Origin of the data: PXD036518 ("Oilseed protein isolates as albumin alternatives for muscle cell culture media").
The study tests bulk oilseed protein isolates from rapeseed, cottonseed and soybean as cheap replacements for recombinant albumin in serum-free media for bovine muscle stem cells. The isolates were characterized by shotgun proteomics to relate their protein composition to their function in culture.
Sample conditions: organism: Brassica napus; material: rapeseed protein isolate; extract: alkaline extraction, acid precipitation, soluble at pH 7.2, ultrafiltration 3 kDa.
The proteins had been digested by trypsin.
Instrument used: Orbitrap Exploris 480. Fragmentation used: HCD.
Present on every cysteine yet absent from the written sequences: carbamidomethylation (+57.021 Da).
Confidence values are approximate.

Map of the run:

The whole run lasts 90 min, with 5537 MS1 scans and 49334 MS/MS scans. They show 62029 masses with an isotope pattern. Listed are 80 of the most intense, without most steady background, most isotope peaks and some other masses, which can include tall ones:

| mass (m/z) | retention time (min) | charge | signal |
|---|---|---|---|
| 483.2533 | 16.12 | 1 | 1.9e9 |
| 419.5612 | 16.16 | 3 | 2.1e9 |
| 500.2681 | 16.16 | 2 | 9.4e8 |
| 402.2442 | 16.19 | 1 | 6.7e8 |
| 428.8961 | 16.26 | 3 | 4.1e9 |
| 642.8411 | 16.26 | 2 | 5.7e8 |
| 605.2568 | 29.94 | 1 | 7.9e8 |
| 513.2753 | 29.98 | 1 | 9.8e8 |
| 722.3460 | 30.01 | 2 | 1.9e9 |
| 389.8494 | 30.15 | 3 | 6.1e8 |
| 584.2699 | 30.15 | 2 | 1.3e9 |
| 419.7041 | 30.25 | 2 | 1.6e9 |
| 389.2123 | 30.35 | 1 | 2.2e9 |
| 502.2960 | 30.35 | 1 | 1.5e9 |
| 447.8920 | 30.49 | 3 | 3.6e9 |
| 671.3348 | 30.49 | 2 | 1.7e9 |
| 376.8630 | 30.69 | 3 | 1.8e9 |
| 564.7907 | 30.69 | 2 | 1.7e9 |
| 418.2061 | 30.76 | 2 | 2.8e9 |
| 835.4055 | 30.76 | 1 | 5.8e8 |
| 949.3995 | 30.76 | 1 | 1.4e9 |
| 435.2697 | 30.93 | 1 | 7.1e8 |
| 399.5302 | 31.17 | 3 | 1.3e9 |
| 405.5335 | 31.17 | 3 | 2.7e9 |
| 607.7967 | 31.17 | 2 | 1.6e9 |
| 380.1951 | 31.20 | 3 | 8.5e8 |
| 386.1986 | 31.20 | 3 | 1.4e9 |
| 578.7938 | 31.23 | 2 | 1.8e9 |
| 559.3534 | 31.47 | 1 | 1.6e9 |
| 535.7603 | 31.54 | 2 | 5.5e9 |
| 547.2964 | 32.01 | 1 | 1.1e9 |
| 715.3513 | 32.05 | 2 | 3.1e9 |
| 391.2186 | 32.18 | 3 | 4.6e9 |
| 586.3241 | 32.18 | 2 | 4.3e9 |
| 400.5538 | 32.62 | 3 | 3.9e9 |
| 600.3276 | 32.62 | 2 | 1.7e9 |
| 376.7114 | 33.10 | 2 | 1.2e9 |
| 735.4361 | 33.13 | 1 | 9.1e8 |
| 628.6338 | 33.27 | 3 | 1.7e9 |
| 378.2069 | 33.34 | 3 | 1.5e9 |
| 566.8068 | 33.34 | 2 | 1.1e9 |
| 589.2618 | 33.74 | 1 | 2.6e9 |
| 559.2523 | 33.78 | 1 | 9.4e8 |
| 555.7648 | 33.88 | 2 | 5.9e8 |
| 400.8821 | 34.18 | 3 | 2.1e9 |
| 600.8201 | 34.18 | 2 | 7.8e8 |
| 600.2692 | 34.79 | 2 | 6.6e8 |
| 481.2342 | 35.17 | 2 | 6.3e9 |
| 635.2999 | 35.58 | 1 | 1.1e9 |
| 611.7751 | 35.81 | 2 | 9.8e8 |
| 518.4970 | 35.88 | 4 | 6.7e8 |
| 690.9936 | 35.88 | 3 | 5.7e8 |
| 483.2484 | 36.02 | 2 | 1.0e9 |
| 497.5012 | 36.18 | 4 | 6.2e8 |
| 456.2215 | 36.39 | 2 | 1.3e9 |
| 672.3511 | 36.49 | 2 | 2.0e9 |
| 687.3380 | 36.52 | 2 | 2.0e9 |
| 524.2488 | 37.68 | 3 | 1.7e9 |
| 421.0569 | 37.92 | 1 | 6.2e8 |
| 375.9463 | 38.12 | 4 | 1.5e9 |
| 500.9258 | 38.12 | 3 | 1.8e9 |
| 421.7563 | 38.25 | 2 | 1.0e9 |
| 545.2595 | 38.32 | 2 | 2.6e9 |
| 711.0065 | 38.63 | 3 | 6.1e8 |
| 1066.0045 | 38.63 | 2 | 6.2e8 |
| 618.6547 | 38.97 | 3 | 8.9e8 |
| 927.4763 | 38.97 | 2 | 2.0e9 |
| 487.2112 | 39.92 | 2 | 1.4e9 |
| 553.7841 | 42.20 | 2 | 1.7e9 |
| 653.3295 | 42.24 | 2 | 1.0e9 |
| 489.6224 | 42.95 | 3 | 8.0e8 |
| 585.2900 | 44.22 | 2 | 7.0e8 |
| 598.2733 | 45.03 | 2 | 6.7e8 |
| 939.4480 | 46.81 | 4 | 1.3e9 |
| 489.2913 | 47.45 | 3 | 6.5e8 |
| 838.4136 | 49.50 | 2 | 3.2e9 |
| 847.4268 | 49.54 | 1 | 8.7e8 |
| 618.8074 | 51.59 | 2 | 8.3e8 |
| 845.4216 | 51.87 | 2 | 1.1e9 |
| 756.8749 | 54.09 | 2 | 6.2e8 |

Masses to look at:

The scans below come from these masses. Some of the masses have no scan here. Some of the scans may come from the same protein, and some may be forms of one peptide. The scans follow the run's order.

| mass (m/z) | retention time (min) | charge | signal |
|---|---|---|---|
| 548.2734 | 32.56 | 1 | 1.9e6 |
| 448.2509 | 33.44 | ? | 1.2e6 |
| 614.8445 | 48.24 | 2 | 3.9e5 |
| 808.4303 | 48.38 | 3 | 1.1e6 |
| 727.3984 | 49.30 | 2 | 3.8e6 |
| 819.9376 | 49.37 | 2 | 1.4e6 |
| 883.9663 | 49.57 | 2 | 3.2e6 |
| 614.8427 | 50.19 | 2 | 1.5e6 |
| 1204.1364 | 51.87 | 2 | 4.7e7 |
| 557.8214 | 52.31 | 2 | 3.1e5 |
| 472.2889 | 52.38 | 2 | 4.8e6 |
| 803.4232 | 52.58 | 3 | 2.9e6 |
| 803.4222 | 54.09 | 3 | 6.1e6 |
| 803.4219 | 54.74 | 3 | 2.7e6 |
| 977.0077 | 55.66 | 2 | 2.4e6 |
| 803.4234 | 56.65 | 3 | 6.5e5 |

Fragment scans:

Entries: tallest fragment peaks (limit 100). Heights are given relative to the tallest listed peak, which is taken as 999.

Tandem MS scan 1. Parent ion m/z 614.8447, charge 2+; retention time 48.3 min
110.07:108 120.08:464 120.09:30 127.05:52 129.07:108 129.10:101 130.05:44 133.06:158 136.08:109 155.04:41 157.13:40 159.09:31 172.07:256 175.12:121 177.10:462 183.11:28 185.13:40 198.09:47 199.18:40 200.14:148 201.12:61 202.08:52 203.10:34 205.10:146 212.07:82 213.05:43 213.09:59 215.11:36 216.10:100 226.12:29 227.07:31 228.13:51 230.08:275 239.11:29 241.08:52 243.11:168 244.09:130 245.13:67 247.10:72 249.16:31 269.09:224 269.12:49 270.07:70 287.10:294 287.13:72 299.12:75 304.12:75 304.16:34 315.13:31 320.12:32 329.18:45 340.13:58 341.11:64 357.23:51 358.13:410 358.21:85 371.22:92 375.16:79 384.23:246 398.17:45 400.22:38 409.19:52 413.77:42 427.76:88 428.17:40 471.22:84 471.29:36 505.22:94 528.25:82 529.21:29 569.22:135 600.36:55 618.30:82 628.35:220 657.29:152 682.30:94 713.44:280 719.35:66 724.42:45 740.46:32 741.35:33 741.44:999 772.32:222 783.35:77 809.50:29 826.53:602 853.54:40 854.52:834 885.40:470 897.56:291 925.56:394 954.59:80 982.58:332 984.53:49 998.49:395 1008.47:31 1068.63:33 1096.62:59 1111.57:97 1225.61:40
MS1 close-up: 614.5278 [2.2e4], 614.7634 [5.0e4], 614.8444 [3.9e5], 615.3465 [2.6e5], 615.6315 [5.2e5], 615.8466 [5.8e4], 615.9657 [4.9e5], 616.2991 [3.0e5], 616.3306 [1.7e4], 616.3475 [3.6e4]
Peptide call: NLRPFLLAGNN
Confidence in the match: weak, 50%
Alternative assignments: NLRPFLIAGNN [weak, 50%]
Explained peaks, taking the likeliest candidate: y1+ = 133.06, y2+ = 247.10, y3+ = 304.12, y4+ = 375.16, b2+ = 228.13, b3+ = 384.23, b5+ = 628.35, b6+ = 741.44, b6++ = 371.22, b7+ = 854.52, b7++ = 427.76, b8+ = 925.56, b9+ = 982.58, b10+ = 1096.62, y2-NH3+ = 230.08, y3-NH3+ = 287.10, y4-NH3+ = 358.13, y5-NH3+ = 471.22, y9-NH3+ = 984.53, b6-NH3+ = 724.42, a2+ = 200.14, a5+ = 600.36, a6+ = 713.44, a7+ = 826.53, a8+ = 897.56, a9+ = 954.59, a10+ = 1068.63, internal AG = 129.07, internal LA-CO = 157.13, internal GN = 172.07, internal LA = 185.13, internal AGN = 243.11, internal PF = 245.13, internal PFL = 358.21, internal PFLL = 471.29, imm(F) = 120.08

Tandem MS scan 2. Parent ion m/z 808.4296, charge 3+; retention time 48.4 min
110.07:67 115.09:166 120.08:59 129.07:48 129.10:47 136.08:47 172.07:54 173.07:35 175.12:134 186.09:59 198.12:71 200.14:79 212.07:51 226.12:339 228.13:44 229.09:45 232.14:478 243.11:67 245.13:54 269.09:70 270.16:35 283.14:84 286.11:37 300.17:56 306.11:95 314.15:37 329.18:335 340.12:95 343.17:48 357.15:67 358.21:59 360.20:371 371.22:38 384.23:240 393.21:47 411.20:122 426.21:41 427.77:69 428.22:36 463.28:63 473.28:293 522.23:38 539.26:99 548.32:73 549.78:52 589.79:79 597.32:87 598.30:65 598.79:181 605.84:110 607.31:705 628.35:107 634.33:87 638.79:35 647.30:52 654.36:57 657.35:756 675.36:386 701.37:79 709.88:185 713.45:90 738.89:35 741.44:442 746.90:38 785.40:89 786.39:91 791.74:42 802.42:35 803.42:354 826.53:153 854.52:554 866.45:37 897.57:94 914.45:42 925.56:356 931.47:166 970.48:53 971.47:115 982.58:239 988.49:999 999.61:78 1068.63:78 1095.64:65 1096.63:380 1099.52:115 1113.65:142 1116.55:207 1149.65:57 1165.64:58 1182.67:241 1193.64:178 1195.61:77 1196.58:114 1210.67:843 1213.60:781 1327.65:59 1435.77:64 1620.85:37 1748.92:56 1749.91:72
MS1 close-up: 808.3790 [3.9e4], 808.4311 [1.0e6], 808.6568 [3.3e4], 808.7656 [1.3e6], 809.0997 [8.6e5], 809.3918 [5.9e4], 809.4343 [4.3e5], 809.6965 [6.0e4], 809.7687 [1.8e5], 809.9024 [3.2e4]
Peptide call: NLRPFLLAGNNPQGQQW[+15.9949]LQGR
Confidence in the match: weak, 45%
Alternative assignments: NLRPFLIAGNNPQGQQW[+15.9949]LQGR [weak, 45%]
Explained peaks, taking the likeliest candidate: y1+ = 175.12, y2+ = 232.14, y3+ = 360.20, y4+ = 473.28, y5+ = 675.36, y6+ = 803.42, y7+ = 931.47, y8+ = 988.49, y9+ = 1116.55, y10+ = 1213.60, y10++ = 607.31, y11+ = 1327.65, b2+ = 228.13, b3+ = 384.23, b5+ = 628.35, b6+ = 741.44, b6++ = 371.22, b7+ = 854.52, b7++ = 427.77, b8+ = 925.56, b8++ = 463.28, b9+ = 982.58, b10+ = 1096.63, b11+ = 1210.67, b11++ = 605.84, b12++ = 654.36, b13+ = 1435.77, b14++ = 746.90, b15+ = 1620.85, b16+ = 1748.92, y3-NH3+ = 343.17, y6-NH3+ = 786.39, y7-NH3+ = 914.45, y8-NH3+ = 971.47, y9-NH3+ = 1099.52, y10-NH3+ = 1196.58, y10-NH3++ = 598.79, b11-NH3+ = 1193.64, b11-NH3++ = 597.32, b13-NH3++ = 709.88, b16-NH3++ = 866.45, a2+ = 200.14, a6+ = 713.45, a7+ = 826.53, a8+ = 897.57, a10+ = 1068.63, a11+ = 1182.67, prec-H2O+++ = 802.42, internal AG = 129.07, internal GN = 172.07, internal QG = 186.09, internal PQ-CO = 198.12, internal PQ = 226.12, internal NN = 229.09, internal AGN = 243.11, internal PF = 245.13, internal PQG = 283.14, internal GNN = 286.11, internal QGQ = 314.15, internal AGNN = 357.15, internal PFL = 358.21, internal PQGQ = 411.20, internal PQGQQ = 539.26, imm(F) = 120.08, b16+ isotope = 1749.91

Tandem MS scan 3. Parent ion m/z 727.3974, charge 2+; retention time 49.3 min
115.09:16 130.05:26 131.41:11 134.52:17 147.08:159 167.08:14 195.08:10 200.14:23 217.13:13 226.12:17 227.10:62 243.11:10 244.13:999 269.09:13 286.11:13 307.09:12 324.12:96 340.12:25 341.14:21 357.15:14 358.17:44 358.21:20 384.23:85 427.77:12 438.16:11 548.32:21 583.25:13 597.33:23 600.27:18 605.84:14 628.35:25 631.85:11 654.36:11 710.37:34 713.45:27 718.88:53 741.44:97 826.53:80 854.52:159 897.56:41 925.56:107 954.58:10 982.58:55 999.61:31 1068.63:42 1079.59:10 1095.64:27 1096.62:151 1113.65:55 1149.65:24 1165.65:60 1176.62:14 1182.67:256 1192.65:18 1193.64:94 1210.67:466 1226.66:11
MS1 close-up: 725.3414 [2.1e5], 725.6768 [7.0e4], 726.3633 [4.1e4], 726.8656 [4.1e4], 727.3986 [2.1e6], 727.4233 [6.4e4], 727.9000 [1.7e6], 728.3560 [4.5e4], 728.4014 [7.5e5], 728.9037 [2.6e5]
Peptide call: NLRPFLLAGNNPQ
Confidence in the match: weak, 50%
Alternative assignments: NLRPFLIAGNNPQ [weak, 50%]
Explained peaks, taking the likeliest candidate: y1+ = 147.08, y2+ = 244.13, y3+ = 358.17, y6+ = 600.27, y11+ = 1226.66, b3+ = 384.23, b5+ = 628.35, b6+ = 741.44, b7+ = 854.52, b7++ = 427.77, b8+ = 925.56, b9+ = 982.58, b10+ = 1096.62, b11+ = 1210.67, b11++ = 605.84, b12++ = 654.36, y1-NH3+ = 130.05, y2-H2O+ = 226.12, y2-NH3+ = 227.10, y3-NH3+ = 341.14, y6-NH3+ = 583.25, b10-NH3+ = 1079.59, b11-H2O+ = 1192.65, b11-NH3+ = 1193.64, b11-NH3++ = 597.33, a2+ = 200.14, a6+ = 713.45, a7+ = 826.53, a8+ = 897.56, a9+ = 954.58, a10+ = 1068.63, a11+ = 1182.67, prec-NH3++ = 718.88, internal AGN = 243.11, internal GNN = 286.11, internal AGNN = 357.15, internal PFL = 358.21

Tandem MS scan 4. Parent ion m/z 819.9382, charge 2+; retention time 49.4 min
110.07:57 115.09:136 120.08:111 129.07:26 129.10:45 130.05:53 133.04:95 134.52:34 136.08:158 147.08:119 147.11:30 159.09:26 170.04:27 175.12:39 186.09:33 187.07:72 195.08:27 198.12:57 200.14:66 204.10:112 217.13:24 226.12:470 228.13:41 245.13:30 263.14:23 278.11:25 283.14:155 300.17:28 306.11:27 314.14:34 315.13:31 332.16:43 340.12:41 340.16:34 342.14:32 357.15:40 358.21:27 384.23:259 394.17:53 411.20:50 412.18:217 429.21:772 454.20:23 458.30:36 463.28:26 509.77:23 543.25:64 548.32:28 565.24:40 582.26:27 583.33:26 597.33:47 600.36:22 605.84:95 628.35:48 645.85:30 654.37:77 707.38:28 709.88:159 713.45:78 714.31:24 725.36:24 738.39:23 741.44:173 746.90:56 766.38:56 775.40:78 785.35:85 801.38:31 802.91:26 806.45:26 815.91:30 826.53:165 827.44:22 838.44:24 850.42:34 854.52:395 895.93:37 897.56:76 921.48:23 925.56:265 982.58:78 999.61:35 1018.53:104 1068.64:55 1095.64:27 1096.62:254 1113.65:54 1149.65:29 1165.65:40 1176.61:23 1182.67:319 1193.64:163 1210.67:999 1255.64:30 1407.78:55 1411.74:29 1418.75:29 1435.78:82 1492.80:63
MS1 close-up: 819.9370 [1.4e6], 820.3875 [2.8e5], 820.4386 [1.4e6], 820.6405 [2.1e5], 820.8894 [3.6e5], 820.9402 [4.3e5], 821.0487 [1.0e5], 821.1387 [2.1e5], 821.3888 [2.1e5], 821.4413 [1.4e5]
Peptide call: NLRPFLLAGNNPQGQ
Confidence in the match: weak, 50%
Alternative assignments: NLRPFLIAGNNPQGQ [weak, 50%]
Explained peaks, taking the likeliest candidate: y1+ = 147.08, y2+ = 204.10, y3+ = 332.16, y4+ = 429.21, y5+ = 543.25, y7+ = 714.31, y8+ = 785.35, y12+ = 1255.64, y13+ = 1411.74, b2+ = 228.13, b3+ = 384.23, b5+ = 628.35, b6+ = 741.44, b7+ = 854.52, b8+ = 925.56, b8++ = 463.28, b9+ = 982.58, b10+ = 1096.62, b11+ = 1210.67, b11++ = 605.84, b12++ = 654.37, b13+ = 1435.78, b14+ = 1492.80, b14++ = 746.90, y1-H2O+ = 129.07, y1-NH3+ = 130.05, y2-H2O+ = 186.09, y2-NH3+ = 187.07, y3-H2O+ = 314.14, y3-NH3+ = 315.13, y4-H2O+ = 411.20, y4-NH3+ = 412.18, b11-NH3+ = 1193.64, b11-NH3++ = 597.33, b12-NH3++ = 645.85, b13-NH3+ = 1418.75, b13-NH3++ = 709.88, b14-NH3++ = 738.39, a2+ = 200.14, a5+ = 600.36, a6+ = 713.45, a7+ = 826.53, a8+ = 897.56, a11+ = 1182.67, a13+ = 1407.78, internal PQ-CO = 198.12, internal PF-CO = 217.13, internal PQ = 226.12, internal PF = 245.13, internal PQG = 283.14, internal NPQ = 340.16, internal AGNN = 357.15, internal PFL = 358.21, internal NNPQ = 454.20, imm(F) = 120.08

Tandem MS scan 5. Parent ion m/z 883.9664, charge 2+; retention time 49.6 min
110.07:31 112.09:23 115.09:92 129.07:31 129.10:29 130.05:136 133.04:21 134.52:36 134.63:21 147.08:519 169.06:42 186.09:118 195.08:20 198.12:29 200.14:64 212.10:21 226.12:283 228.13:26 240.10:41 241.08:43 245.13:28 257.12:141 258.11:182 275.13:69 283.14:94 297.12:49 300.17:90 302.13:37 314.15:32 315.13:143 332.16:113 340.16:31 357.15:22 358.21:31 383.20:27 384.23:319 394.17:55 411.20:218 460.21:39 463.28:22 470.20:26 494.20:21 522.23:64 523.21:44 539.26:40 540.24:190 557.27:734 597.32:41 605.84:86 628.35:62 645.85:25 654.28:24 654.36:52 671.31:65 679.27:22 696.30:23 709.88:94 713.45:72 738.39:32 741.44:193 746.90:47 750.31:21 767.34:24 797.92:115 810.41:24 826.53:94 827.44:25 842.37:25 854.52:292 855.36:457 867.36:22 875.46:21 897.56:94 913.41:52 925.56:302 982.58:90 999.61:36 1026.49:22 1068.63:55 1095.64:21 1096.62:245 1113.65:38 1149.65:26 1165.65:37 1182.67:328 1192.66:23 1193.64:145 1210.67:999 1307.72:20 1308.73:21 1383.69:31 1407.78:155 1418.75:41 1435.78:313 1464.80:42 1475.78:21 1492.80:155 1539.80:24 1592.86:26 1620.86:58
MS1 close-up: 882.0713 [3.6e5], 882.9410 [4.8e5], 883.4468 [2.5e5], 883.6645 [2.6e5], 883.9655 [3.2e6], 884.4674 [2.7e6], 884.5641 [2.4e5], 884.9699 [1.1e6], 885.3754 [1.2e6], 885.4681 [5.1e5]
Peptide call: NLRPFLLAGNNPQGQQ
Confidence in the match: weak, 50%
Alternative assignments: NLRPFLIAGNNPQGQQ [weak, 50%]
Explained peaks, taking the likeliest candidate: y1+ = 147.08, y2+ = 275.13, y3+ = 332.16, y4+ = 460.21, y5+ = 557.27, y6+ = 671.31, y8+ = 842.37, y9+ = 913.41, y10+ = 1026.49, y13+ = 1383.69, y14+ = 1539.80, b2+ = 228.13, b3+ = 384.23, b5+ = 628.35, b6+ = 741.44, b7+ = 854.52, b8+ = 925.56, b8++ = 463.28, b9+ = 982.58, b10+ = 1096.62, b11+ = 1210.67, b11++ = 605.84, b12+ = 1307.72, b12++ = 654.36, b13+ = 1435.78, b14+ = 1492.80, b14++ = 746.90, b15+ = 1620.86, y1-H2O+ = 129.07, y1-NH3+ = 130.05, y2-H2O+ = 257.12, y2-NH3+ = 258.11, y3-H2O+ = 314.15, y3-NH3+ = 315.13, y5-NH3+ = 540.24, y6-NH3+ = 654.28, b11-H2O+ = 1192.66, b11-NH3+ = 1193.64, b11-NH3++ = 597.32, b12-NH3++ = 645.85, b13-NH3+ = 1418.75, b13-NH3++ = 709.88, b14-NH3+ = 1475.78, b14-NH3++ = 738.39, a2+ = 200.14, a6+ = 713.45, a7+ = 826.53, a8+ = 897.56, a10+ = 1068.63, a11+ = 1182.67, a13+ = 1407.78, a14+ = 1464.80, a15+ = 1592.86, internal QG = 186.09, internal PQ-CO = 198.12, internal NP = 212.10, internal PQ = 226.12, internal PF = 245.13, internal PQG = 283.14, internal NPQ = 340.16, internal AGNN = 357.15, internal PFL = 358.21, internal PQGQ = 411.20, imm(R-NH3) = 112.09, b12+ isotope = 1308.73

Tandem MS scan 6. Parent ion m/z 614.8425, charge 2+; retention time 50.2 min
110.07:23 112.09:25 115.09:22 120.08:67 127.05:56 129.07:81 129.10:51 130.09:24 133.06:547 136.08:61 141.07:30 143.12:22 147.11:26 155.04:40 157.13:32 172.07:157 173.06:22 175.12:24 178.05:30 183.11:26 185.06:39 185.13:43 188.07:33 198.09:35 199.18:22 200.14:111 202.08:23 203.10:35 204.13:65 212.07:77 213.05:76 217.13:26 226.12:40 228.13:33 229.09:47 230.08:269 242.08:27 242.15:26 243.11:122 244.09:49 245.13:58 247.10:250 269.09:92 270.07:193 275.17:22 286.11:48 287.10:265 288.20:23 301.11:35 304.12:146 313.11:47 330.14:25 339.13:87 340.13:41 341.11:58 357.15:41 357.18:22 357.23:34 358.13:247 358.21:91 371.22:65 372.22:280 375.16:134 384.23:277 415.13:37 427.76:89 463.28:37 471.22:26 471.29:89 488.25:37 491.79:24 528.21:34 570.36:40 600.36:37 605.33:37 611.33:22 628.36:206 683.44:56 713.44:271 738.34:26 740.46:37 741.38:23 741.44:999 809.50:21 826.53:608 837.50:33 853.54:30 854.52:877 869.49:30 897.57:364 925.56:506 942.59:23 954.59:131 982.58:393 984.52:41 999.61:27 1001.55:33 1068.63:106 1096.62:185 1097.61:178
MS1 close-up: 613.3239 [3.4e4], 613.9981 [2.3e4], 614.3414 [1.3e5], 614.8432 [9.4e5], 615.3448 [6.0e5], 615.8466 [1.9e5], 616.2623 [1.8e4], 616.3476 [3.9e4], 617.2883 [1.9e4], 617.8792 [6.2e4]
Peptide call: NLRPFLLAGNN
Confidence in the match: weak, 50%
Alternative assignments: NLRPFLIAGNN [weak, 50%]
Explained peaks, taking the likeliest candidate: y1+ = 133.06, y2+ = 247.10, y3+ = 304.12, y4+ = 375.16, y5+ = 488.25, y9+ = 1001.55, b2+ = 228.13, b3+ = 384.23, b5+ = 628.36, b6+ = 741.44, b6++ = 371.22, b7+ = 854.52, b7++ = 427.76, b8+ = 925.56, b8++ = 463.28, b9+ = 982.58, b9++ = 491.79, b10+ = 1096.62, y2-H2O+ = 229.09, y2-NH3+ = 230.08, y3-H2O+ = 286.11, y3-NH3+ = 287.10, y4-H2O+ = 357.15, y4-NH3+ = 358.13, y5-NH3+ = 471.22, y9-NH3+ = 984.52, y10-NH3+ = 1097.61, b5-NH3+ = 611.33, b7-NH3+ = 837.50, a2+ = 200.14, a5+ = 600.36, a6+ = 713.44, a7+ = 826.53, a8+ = 897.57, a9+ = 954.59, a10+ = 1068.63, internal AG = 129.07, internal LA-CO = 157.13, internal GN = 172.07, internal LA = 185.13, internal PF-CO = 217.13, internal LAG = 242.15, internal AGN = 243.11, internal PF = 245.13, internal PFL = 358.21, imm(R-NH3) = 112.09, imm(F) = 120.08

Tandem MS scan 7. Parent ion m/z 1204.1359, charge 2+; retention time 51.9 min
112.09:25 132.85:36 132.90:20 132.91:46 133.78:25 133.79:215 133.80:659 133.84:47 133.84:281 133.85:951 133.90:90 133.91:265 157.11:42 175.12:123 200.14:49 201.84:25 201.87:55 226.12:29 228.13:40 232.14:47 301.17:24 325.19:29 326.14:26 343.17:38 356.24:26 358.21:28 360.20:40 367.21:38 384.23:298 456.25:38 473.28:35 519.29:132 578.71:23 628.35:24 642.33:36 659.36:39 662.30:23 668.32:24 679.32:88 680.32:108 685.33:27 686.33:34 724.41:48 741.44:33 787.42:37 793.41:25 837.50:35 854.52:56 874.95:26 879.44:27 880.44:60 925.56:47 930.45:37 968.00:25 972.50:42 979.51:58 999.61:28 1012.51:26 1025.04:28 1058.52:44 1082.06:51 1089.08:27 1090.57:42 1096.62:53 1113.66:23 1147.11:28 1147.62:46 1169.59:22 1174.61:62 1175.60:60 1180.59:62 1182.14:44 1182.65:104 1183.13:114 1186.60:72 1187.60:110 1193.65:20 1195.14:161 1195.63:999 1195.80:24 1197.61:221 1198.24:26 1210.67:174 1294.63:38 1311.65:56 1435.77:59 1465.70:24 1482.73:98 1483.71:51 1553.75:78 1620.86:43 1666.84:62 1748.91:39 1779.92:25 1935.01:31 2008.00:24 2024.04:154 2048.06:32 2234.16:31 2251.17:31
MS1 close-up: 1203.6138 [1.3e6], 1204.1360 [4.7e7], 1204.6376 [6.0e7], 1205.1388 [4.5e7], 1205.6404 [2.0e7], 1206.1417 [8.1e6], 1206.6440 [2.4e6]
Peptide call: NLRPFLLAGNNPQGQQWLQGR
Confidence in the match: weak, 50%
Alternative assignments: NLRPFLIAGNNPQGQQWLQGR [weak, 50%]
Explained peaks, taking the likeliest candidate: y1+ = 175.12, y2+ = 232.14, y3+ = 360.20, y4+ = 473.28, y5+ = 659.36, y6+ = 787.42, y8+ = 972.50, y10+ = 1197.61, y11+ = 1311.65, y13+ = 1482.73, y14+ = 1553.75, y15+ = 1666.84, y16+ = 1779.92, y18+ = 2024.04, y18++ = 1012.51, y19++ = 1090.57, y20++ = 1147.11, b2+ = 228.13, b3+ = 384.23, b5+ = 628.35, b6+ = 741.44, b7+ = 854.52, b8+ = 925.56, b10+ = 1096.62, b11+ = 1210.67, b13+ = 1435.77, b15+ = 1620.86, b16+ = 1748.91, b16++ = 874.95, b17+ = 1935.01, b17++ = 968.00, y1-H2O+ = 157.11, y3-NH3+ = 343.17, y4-NH3+ = 456.25, y5-NH3+ = 642.33, y10-NH3+ = 1180.59, y11-NH3+ = 1294.63, y13-NH3+ = 1465.70, y19-NH3++ = 1082.06, b3-NH3+ = 367.21, b6-NH3+ = 724.41, b7-NH3+ = 837.50, b11-NH3+ = 1193.65, a2+ = 200.14, a3+ = 356.24, prec-H2O++ = 1195.14, prec-NH3++ = 1195.63, internal PQ = 226.12, internal NNP = 326.14, internal PFL = 358.21, imm(R-NH3) = 112.09, y20++ isotope = 1147.62

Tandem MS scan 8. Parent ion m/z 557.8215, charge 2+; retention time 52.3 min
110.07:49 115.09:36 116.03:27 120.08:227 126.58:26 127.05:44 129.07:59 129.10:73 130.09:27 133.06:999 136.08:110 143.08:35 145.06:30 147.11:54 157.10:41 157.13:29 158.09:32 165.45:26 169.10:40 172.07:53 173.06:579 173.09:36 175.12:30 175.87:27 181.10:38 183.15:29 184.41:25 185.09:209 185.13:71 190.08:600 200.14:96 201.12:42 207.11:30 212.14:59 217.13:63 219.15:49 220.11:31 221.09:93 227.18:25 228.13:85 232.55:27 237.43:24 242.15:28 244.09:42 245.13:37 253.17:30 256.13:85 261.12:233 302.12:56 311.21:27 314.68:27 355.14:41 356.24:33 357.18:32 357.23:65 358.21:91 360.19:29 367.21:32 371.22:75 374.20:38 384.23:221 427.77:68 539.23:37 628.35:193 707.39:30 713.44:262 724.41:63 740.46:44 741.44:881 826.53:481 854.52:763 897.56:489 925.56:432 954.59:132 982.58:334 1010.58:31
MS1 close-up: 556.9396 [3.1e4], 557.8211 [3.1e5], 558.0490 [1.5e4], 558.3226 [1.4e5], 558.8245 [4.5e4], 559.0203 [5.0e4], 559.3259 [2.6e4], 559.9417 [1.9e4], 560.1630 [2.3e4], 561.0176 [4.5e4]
Peptide call: NLRPFLLAGN
Confidence in the match: weak, 50%
Alternative assignments: NLRPFLIAGN [weak, 50%]
Explained peaks, taking the likeliest candidate: y1+ = 133.06, y2+ = 190.08, y3+ = 261.12, y4+ = 374.20, b2+ = 228.13, b3+ = 384.23, b5+ = 628.35, b5++ = 314.68, b6+ = 741.44, b6++ = 371.22, b7+ = 854.52, b7++ = 427.77, b8+ = 925.56, b9+ = 982.58, y1-NH3+ = 116.03, y2-H2O+ = 172.07, y2-NH3+ = 173.06, y3-NH3+ = 244.09, y4-NH3+ = 357.18, b3-NH3+ = 367.21, b6-NH3+ = 724.41, a2+ = 200.14, a3+ = 356.24, a6+ = 713.44, a7+ = 826.53, a8+ = 897.56, a9+ = 954.59, internal AG = 129.07, internal LA-CO = 157.13, internal LA = 185.13, internal PF-CO = 217.13, internal LL = 227.18, internal LAG = 242.15, internal PF = 245.13, internal PFL = 358.21, imm(F) = 120.08

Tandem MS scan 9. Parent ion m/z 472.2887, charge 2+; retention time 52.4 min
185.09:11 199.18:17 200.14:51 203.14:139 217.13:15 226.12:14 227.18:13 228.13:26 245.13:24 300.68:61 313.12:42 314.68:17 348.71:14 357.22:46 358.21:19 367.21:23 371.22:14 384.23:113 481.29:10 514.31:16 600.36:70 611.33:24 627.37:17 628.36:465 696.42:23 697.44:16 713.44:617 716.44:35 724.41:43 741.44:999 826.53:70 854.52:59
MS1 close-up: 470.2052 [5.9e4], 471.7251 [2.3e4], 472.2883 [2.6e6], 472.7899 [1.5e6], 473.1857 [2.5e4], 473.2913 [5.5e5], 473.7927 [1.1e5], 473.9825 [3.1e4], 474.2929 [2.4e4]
Peptide call: NLRPFLLA
Confidence in the match: weak, 50%
Alternative assignments: NLRPFLIA [weak, 50%]
Explained peaks, taking the likeliest candidate: y2+ = 203.14, y6+ = 716.44, b2+ = 228.13, b3+ = 384.23, b4+ = 481.29, b5+ = 628.36, b5++ = 314.68, b6+ = 741.44, b6++ = 371.22, b7+ = 854.52, b3-NH3+ = 367.21, b5-NH3+ = 611.33, b6-NH3+ = 724.41, a2+ = 200.14, a5+ = 600.36, a6+ = 713.44, a7+ = 826.53, internal LL-CO = 199.18, internal PF-CO = 217.13, internal LL = 227.18, internal PF = 245.13, internal PFL = 358.21, internal LRPF = 514.31

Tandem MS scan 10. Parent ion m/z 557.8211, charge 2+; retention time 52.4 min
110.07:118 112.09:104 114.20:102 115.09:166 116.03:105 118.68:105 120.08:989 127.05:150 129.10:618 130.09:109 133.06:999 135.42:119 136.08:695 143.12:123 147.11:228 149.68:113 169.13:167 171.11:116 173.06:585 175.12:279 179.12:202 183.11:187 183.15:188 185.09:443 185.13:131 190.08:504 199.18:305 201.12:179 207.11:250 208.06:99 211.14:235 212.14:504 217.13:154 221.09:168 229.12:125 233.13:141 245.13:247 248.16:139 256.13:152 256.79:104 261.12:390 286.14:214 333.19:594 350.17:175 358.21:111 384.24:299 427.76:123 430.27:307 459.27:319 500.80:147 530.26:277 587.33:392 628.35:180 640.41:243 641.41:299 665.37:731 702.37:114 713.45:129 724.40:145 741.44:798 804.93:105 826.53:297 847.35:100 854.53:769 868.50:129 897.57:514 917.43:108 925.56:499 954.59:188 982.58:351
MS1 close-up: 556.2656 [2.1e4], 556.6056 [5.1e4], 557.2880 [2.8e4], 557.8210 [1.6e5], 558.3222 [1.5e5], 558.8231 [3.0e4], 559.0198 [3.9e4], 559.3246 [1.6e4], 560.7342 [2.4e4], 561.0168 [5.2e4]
Peptide call: NLRPFLLAGN
Confidence in the match: weak, 50%
Alternative assignments: NLRPFLIAGN [weak, 50%]
Explained peaks, taking the likeliest candidate: y1+ = 133.06, y2+ = 190.08, y3+ = 261.12, y9++ = 500.80, b3+ = 384.24, b5+ = 628.35, b6+ = 741.44, b7+ = 854.53, b7++ = 427.76, b8+ = 925.56, b9+ = 982.58, y1-NH3+ = 116.03, y2-NH3+ = 173.06, a6+ = 713.45, a7+ = 826.53, a8+ = 897.57, a9+ = 954.59, internal PFL = 358.21, imm(R-NH3) = 112.09, imm(F) = 120.08

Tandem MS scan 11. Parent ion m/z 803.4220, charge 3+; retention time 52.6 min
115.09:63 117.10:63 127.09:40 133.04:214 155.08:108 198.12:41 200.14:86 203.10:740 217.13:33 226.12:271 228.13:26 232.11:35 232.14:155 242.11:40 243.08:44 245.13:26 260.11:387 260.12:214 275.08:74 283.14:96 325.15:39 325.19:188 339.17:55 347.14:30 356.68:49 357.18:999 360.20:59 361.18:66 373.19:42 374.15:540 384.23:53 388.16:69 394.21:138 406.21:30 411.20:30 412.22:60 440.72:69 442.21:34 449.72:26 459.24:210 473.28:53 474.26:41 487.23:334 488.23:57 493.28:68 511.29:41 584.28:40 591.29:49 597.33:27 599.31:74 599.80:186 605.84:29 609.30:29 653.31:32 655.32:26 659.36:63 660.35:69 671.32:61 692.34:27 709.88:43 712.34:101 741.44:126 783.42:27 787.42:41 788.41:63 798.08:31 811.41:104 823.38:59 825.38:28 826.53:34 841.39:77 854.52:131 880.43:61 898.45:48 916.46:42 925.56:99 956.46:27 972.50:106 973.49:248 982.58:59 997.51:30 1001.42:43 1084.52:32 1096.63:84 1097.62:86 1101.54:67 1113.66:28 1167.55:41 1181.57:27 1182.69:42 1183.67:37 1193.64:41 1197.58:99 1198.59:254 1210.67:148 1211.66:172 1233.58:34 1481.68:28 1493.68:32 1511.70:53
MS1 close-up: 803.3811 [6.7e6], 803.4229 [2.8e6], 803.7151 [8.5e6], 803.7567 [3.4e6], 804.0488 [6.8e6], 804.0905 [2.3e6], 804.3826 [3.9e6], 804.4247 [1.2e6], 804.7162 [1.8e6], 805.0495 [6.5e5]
Peptide call: NLRPFLLAGNNPQGQ[+0.9840]QWLQGR
Confidence in the match: very weak, 25%
Alternative assignments: NLRPFLIAGNNPQGQ[+0.9840]QWLQGR [very weak, 25%]; NLRPFLLAGNNPQGQQ[+0.9840]WLQGR [very weak, 25%]; NLRPFLLAGNNPQGQQWLQ[+0.9840]GR [very weak, 15%]
Explained peaks, taking the likeliest candidate: y2+ = 232.14, y3+ = 360.20, y4+ = 473.28, y5+ = 659.36, y6+ = 787.42, y7+ = 916.46, y8+ = 973.49, y9+ = 1101.54, y10+ = 1198.59, y10++ = 599.80, b2+ = 228.13, b3+ = 384.23, b6+ = 741.44, b7+ = 854.52, b8+ = 925.56, b9+ = 982.58, b10+ = 1096.63, b11+ = 1210.67, b11++ = 605.84, y8-NH3+ = 956.46, y9-NH3+ = 1084.52, y10-NH3+ = 1181.57, y10-NH3++ = 591.29, b11-NH3+ = 1193.64, b11-NH3++ = 597.33, b13-NH3++ = 709.88, a2+ = 200.14, a7+ = 826.53, internal PQG = 283.14, b11+ isotope = 1211.66

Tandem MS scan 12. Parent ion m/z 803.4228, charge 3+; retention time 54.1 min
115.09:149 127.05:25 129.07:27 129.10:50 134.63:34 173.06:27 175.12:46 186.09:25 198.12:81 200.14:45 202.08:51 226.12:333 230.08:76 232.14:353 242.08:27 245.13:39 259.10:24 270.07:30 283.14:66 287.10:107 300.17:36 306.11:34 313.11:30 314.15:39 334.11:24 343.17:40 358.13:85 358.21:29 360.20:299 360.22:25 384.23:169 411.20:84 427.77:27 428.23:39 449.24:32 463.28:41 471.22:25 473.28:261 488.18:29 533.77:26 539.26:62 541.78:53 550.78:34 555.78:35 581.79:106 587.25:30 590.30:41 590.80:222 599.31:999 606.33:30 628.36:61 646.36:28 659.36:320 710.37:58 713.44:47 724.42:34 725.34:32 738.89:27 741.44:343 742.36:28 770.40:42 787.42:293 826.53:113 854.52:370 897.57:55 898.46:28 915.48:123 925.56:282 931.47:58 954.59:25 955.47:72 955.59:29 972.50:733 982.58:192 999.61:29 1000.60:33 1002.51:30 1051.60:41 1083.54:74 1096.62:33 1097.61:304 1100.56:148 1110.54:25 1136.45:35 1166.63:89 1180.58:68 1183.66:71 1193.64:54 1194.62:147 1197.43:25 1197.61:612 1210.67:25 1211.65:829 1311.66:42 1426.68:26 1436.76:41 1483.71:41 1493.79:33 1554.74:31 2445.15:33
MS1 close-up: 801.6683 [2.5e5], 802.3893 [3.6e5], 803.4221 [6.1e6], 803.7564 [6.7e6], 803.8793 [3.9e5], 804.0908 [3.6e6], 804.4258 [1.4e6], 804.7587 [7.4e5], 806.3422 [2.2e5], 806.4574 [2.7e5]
Peptide call: NLRPFLLAGN[+0.9840]NPQGQQWLQGR
Confidence in the match: weak, 50%
Alternative assignments: NLRPFLIAGN[+0.9840]NPQGQQWLQGR [weak, 50%]
Explained peaks, taking the likeliest candidate: y1+ = 175.12, y2+ = 232.14, y3+ = 360.20, y4+ = 473.28, y5+ = 659.36, y6+ = 787.42, y7+ = 915.48, y8+ = 972.50, y9+ = 1100.56, y9++ = 550.78, y10+ = 1197.61, y10++ = 599.31, y11+ = 1311.66, y12+ = 1426.68, y13+ = 1483.71, y14+ = 1554.74, b3+ = 384.23, b5+ = 628.36, b6+ = 741.44, b7+ = 854.52, b7++ = 427.77, b8+ = 925.56, b8++ = 463.28, b9+ = 982.58, b10+ = 1097.61, b11+ = 1211.65, b11++ = 606.33, b13+ = 1436.76, b14+ = 1493.79, y3-NH3+ = 343.17, y6-NH3+ = 770.40, y7-NH3+ = 898.46, y8-NH3+ = 955.47, y9-NH3+ = 1083.54, y10-NH3+ = 1180.58, y10-NH3++ = 590.80, b6-NH3+ = 724.42, b11-H2O+ = 1193.64, b11-NH3+ = 1194.62, b13-NH3++ = 710.37, b14-NH3++ = 738.89, a2+ = 200.14, a6+ = 713.44, a7+ = 826.53, a8+ = 897.57, a9+ = 954.59, a11+ = 1183.66, internal AG = 129.07, internal GN[+0.9840] = 173.06, internal QG = 186.09, internal PQ-CO = 198.12, internal N[+0.9840]N-CO = 202.08, internal PQ = 226.12, internal N[+0.9840]N = 230.08, internal PF = 245.13, internal PQG = 283.14, internal GN[+0.9840]N = 287.10, internal QGQ = 314.15, internal AGN[+0.9840]N = 358.13, internal PFL = 358.21, internal PQGQ = 411.20, internal QWL = 428.23, internal PQGQQ = 539.26, internal PQGQQW = 725.34, a9+ isotope = 955.59

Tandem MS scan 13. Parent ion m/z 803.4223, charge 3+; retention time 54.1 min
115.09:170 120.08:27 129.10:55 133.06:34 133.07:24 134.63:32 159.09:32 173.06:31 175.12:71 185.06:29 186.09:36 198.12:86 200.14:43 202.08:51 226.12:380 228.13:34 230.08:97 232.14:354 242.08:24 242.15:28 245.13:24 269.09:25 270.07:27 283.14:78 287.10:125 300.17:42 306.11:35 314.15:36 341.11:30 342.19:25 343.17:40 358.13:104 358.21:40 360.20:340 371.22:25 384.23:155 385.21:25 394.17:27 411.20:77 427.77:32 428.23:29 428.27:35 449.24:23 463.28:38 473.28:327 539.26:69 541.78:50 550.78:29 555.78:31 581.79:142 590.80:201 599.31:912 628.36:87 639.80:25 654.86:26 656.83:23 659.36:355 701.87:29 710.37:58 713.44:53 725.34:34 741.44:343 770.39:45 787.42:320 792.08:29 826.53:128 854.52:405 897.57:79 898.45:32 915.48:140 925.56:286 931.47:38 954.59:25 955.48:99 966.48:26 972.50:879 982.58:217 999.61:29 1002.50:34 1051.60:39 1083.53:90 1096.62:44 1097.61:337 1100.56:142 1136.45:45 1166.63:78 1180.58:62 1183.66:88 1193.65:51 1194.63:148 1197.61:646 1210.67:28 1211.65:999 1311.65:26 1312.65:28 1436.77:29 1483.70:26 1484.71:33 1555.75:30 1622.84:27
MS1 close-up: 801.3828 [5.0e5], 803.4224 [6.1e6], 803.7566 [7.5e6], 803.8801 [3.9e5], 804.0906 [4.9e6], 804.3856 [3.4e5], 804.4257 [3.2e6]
Peptide call: NLRPFLLAGN[+0.9840]NPQGQQWLQGR
Confidence in the match: very weak, 35%
Alternative assignments: NLRPFLLAGNN[+0.9840]PQGQQWLQGR [very weak, 30%]; NLRPFLIAGNN[+0.9840]PQGQQWLQGR [very weak, 30%]
Explained peaks, taking the likeliest candidate: y1+ = 175.12, y2+ = 232.14, y3+ = 360.20, y4+ = 473.28, y5+ = 659.36, y6+ = 787.42, y7+ = 915.48, y8+ = 972.50, y9+ = 1100.56, y9++ = 550.78, y10+ = 1197.61, y10++ = 599.31, y11+ = 1311.65, y13+ = 1483.70, b2+ = 228.13, b3+ = 384.23, b5+ = 628.36, b6+ = 741.44, b6++ = 371.22, b7+ = 854.52, b7++ = 427.77, b8+ = 925.56, b8++ = 463.28, b9+ = 982.58, b10+ = 1097.61, b11+ = 1211.65, b12++ = 654.86, b13+ = 1436.77, y3-H2O+ = 342.19, y3-NH3+ = 343.17, y6-NH3+ = 770.39, y7-NH3+ = 898.45, y8-NH3+ = 955.48, y9-NH3+ = 1083.53, y10-NH3+ = 1180.58, y10-NH3++ = 590.80, b11-H2O+ = 1193.65, b11-NH3+ = 1194.63, b13-NH3++ = 710.37, a2+ = 200.14, a6+ = 713.44, a7+ = 826.53, a8+ = 897.57, a9+ = 954.59, a11+ = 1183.66, internal GN[+0.9840] = 173.06, internal QG = 186.09, internal PQ-CO = 198.12, internal N[+0.9840]N-CO = 202.08, internal PQ = 226.12, internal N[+0.9840]N = 230.08, internal LQ = 242.15, internal PF = 245.13, internal PQG = 283.14, internal GN[+0.9840]N = 287.10, internal QGQ = 314.15, internal AGN[+0.9840]N = 358.13, internal PFL = 358.21, internal PQGQ = 411.20, internal QWL = 428.23, internal PQGQQ = 539.26, internal PQGQQW = 725.34, imm(F) = 120.08, imm(W) = 159.09, b7++ isotope = 428.27, y13+ isotope = 1484.71

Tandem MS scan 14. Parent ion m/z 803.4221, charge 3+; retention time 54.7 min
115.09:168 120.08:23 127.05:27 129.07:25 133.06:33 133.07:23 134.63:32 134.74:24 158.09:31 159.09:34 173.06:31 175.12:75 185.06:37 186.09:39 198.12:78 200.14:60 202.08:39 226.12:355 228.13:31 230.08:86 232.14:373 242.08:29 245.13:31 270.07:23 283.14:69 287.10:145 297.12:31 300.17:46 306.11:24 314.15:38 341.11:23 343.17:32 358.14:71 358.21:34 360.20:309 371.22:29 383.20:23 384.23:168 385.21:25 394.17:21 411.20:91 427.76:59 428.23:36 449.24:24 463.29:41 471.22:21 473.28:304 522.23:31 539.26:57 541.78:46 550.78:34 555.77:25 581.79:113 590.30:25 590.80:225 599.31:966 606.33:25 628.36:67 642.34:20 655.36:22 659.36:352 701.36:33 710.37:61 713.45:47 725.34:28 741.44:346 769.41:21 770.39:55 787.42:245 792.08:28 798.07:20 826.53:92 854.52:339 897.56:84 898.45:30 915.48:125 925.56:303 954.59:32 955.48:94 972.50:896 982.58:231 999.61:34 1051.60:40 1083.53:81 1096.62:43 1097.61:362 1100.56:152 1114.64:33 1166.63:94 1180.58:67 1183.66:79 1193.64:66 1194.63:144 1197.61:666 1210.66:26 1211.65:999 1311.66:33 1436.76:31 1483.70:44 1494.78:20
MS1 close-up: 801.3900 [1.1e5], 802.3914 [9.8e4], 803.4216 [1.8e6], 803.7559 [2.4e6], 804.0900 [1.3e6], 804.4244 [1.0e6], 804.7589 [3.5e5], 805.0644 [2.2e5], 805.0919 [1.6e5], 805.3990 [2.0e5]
Peptide call: NLRPFLLAGN[+0.9840]NPQGQQWLQGR
Confidence in the match: weak, 45%
Alternative assignments: NLRPFLIAGN[+0.9840]NPQGQQWLQGR [weak, 45%]; NLRPFLLAGNN[+0.9840]PQGQQWLQGR [very weak, 5%]
Explained peaks, taking the likeliest candidate: y1+ = 175.12, y2+ = 232.14, y3+ = 360.20, y4+ = 473.28, y5+ = 659.36, y6+ = 787.42, y7+ = 915.48, y8+ = 972.50, y9+ = 1100.56, y9++ = 550.78, y10+ = 1197.61, y10++ = 599.31, y11+ = 1311.66, y13+ = 1483.70, b2+ = 228.13, b3+ = 384.23, b5+ = 628.36, b6+ = 741.44, b6++ = 371.22, b7+ = 854.52, b7++ = 427.76, b8+ = 925.56, b8++ = 463.29, b9+ = 982.58, b10+ = 1097.61, b11+ = 1211.65, b11++ = 606.33, b13+ = 1436.76, y1-NH3+ = 158.09, y3-NH3+ = 343.17, y5-NH3+ = 642.34, y6-NH3+ = 770.39, y7-NH3+ = 898.45, y8-NH3+ = 955.48, y9-NH3+ = 1083.53, y10-NH3+ = 1180.58, y10-NH3++ = 590.80, b11-H2O+ = 1193.64, b11-NH3+ = 1194.63, b13-NH3++ = 710.37, a2+ = 200.14, a6+ = 713.45, a7+ = 826.53, a8+ = 897.56, a9+ = 954.59, a11+ = 1183.66, internal AG = 129.07, internal GN[+0.9840] = 173.06, internal QG = 186.09, internal PQ-CO = 198.12, internal N[+0.9840]N-CO = 202.08, internal PQ = 226.12, internal N[+0.9840]N = 230.08, internal PF = 245.13, internal PQG = 283.14, internal GN[+0.9840]N = 287.10, internal WL = 300.17, internal QGQ = 314.15, internal AGN[+0.9840]N = 358.14, internal PFL = 358.21, internal PQGQ = 411.20, internal QWL = 428.23, internal PQGQQ = 539.26, internal PQGQQW = 725.34, imm(F) = 120.08, imm(W) = 159.09

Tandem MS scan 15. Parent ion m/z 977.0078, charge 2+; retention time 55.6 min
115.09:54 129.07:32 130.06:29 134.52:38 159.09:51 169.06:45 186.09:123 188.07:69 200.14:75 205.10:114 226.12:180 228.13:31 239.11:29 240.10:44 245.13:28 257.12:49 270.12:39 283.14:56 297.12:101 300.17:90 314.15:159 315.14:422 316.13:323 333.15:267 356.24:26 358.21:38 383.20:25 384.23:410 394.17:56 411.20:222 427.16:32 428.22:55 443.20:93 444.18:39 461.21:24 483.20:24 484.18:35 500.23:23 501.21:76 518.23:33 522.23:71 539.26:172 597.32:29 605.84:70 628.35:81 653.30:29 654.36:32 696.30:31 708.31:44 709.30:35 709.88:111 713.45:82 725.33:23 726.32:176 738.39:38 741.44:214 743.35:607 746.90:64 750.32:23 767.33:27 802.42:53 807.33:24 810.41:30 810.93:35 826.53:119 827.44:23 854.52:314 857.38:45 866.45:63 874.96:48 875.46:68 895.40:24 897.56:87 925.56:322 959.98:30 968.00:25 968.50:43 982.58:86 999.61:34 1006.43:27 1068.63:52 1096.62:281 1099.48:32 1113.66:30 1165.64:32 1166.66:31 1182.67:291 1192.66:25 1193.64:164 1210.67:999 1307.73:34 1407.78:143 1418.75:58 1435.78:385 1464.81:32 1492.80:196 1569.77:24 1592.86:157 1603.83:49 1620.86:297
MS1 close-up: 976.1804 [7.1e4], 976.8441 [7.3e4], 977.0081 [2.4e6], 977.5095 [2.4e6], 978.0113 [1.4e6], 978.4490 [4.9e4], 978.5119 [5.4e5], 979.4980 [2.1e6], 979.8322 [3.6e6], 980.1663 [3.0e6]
Peptide call: NLRPFLLAGNNPQGQQW
Confidence in the match: weak, 50%
Alternative assignments: NLRPFLIAGNNPQGQQW [weak, 50%]
Explained peaks, taking the likeliest candidate: y1+ = 205.10, y2+ = 333.15, y3+ = 461.21, y4+ = 518.23, y6+ = 743.35, y10+ = 1099.48, y14+ = 1569.77, b2+ = 228.13, b3+ = 384.23, b5+ = 628.35, b6+ = 741.44, b7+ = 854.52, b8+ = 925.56, b9+ = 982.58, b10+ = 1096.62, b11+ = 1210.67, b11++ = 605.84, b12+ = 1307.73, b12++ = 654.36, b13+ = 1435.78, b14+ = 1492.80, b14++ = 746.90, b15+ = 1620.86, b15++ = 810.93, b16++ = 874.96, y2-H2O+ = 315.14, y2-NH3+ = 316.13, y3-H2O+ = 443.20, y3-NH3+ = 444.18, y4-H2O+ = 500.23, y4-NH3+ = 501.21, y6-NH3+ = 726.32, b11-H2O+ = 1192.66, b11-NH3+ = 1193.64, b11-NH3++ = 597.32, b13-NH3+ = 1418.75, b13-NH3++ = 709.88, b14-NH3++ = 738.39, b15-NH3+ = 1603.83, b15-NH3++ = 802.42, b16-NH3++ = 866.45, a2+ = 200.14, a3+ = 356.24, a6+ = 713.45, a7+ = 826.53, a8+ = 897.56, a10+ = 1068.63, a11+ = 1182.67, a13+ = 1407.78, a14+ = 1464.81, a15+ = 1592.86, prec-H2O++ = 968.00, prec-NH3++ = 968.50, internal AG = 129.07, internal QG = 186.09, internal PQ = 226.12, internal PF = 245.13, internal QQ = 257.12, internal PQG = 283.14, internal QGQ = 314.15, internal PFL = 358.21, internal PQGQ = 411.20, internal PQGQQ = 539.26, imm(W) = 159.09, b16++ isotope = 875.46

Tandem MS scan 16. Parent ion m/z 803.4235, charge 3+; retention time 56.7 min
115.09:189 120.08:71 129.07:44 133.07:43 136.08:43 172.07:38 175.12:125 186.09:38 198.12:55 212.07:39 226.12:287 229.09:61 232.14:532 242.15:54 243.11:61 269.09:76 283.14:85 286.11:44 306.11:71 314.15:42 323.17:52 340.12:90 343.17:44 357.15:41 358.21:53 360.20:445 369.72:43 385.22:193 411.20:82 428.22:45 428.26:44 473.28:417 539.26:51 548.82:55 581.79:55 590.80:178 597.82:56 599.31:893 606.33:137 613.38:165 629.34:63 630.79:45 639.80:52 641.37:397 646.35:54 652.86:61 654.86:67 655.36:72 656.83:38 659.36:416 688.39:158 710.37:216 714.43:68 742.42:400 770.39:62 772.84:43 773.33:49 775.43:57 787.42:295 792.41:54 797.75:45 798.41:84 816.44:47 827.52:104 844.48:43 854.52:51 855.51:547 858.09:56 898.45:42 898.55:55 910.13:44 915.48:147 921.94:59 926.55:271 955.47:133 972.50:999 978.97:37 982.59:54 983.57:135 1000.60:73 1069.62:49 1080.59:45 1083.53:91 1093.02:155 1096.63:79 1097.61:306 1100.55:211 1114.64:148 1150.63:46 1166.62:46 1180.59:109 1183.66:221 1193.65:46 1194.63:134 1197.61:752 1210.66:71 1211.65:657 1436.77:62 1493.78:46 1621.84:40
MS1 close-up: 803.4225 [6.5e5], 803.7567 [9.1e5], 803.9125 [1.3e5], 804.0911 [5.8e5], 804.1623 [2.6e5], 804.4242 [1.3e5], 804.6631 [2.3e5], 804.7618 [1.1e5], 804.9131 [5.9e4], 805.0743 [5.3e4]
Peptide call: N[+0.9840]LRPFLLAGNNPQGQQWLQGR
Confidence in the match: strong, 90%
Explained peaks: y1+ = 175.12, y2+ = 232.14, y3+ = 360.20, y4+ = 473.28, y5+ = 659.36, y6+ = 787.42, y7+ = 915.48, y8+ = 972.50, y9+ = 1100.55, y10+ = 1197.61, y10++ = 599.31, b3+ = 385.22, b5+ = 629.34, b6+ = 742.42, b7+ = 855.51, b7++ = 428.26, b8+ = 926.55, b9+ = 983.57, b10+ = 1097.61, b11+ = 1211.65, b11++ = 606.33, b12++ = 654.86, b13+ = 1436.77, b14+ = 1493.78, b15+ = 1621.84, y3-NH3+ = 343.17, y6-NH3+ = 770.39, y7-NH3+ = 898.45, y8-NH3+ = 955.47, y9-NH3+ = 1083.53, y10-NH3+ = 1180.59, y10-NH3++ = 590.80, b10-NH3+ = 1080.59, b11-NH3+ = 1194.63, b11-NH3++ = 597.82, b12-NH3++ = 646.35, b13-NH3++ = 710.37, a6+ = 714.43, a7+ = 827.52, a8+ = 898.55, a11+ = 1183.66, prec-NH3+++ = 797.75, internal AG = 129.07, internal GN = 172.07, internal QG = 186.09, internal PQ-CO = 198.12, internal PQ = 226.12, internal NN = 229.09, internal LQ = 242.15, internal AGN = 243.11, internal PQG = 283.14, internal GNN = 286.11, internal QGQ = 314.15, internal AGNN = 357.15, internal PFL = 358.21, internal PQGQ = 411.20, internal PQGQQ = 539.26, imm(F) = 120.08, b12++ isotope = 655.36

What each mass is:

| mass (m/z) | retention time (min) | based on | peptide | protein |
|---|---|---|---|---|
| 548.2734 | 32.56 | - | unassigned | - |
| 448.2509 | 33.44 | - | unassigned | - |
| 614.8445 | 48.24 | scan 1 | NLRPFLLAGNN (I or L uncertain) | CRU4 |
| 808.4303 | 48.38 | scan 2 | NLRPFLLAGNNPQGQQW[+15.9949]LQGR (I or L uncertain) | CRU4 |
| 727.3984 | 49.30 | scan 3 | NLRPFLLAGNNPQ (I or L uncertain) | CRU4 |
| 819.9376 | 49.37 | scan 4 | NLRPFLLAGNNPQGQ (I or L uncertain) | CRU4 |
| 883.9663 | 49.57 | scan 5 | NLRPFLLAGNNPQGQQ (I or L uncertain) | CRU4 |
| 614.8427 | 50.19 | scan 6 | NLRPFLLAGNN (I or L uncertain) | CRU4 |
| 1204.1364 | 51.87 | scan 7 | NLRPFLLAGNNPQGQQWLQGR (I or L uncertain) | CRU4 |
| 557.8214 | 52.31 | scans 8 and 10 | NLRPFLLAGN (I or L uncertain) | CRU4 |
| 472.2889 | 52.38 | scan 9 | NLRPFLLA (I or L uncertain) | CRU4 |
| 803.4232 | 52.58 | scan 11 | NLRPFLLAGNNPQGQ[+0.9840]QWLQGR (site uncertain) | CRU4 |
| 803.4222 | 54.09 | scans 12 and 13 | NLRPFLLAGN[+0.9840]NPQGQQWLQGR (I or L uncertain) | CRU4 |
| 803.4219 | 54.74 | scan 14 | NLRPFLLAGN[+0.9840]NPQGQQWLQGR (site uncertain) | CRU4 |
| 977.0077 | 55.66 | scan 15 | NLRPFLLAGNNPQGQQW (I or L uncertain) | CRU4 |
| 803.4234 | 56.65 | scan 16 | N[+0.9840]LRPFLLAGNNPQGQQWLQGR | CRU4 |

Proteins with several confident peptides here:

- Scans 1, 2, 3, 4, 5, 6, 7, 8, 9, 10, 11, 12, 13, 14, 15 and 16: 8 peptides of Cruciferin CRU4 (CRU4, P33522). These scans cover residues 187-207 of its 465 residues.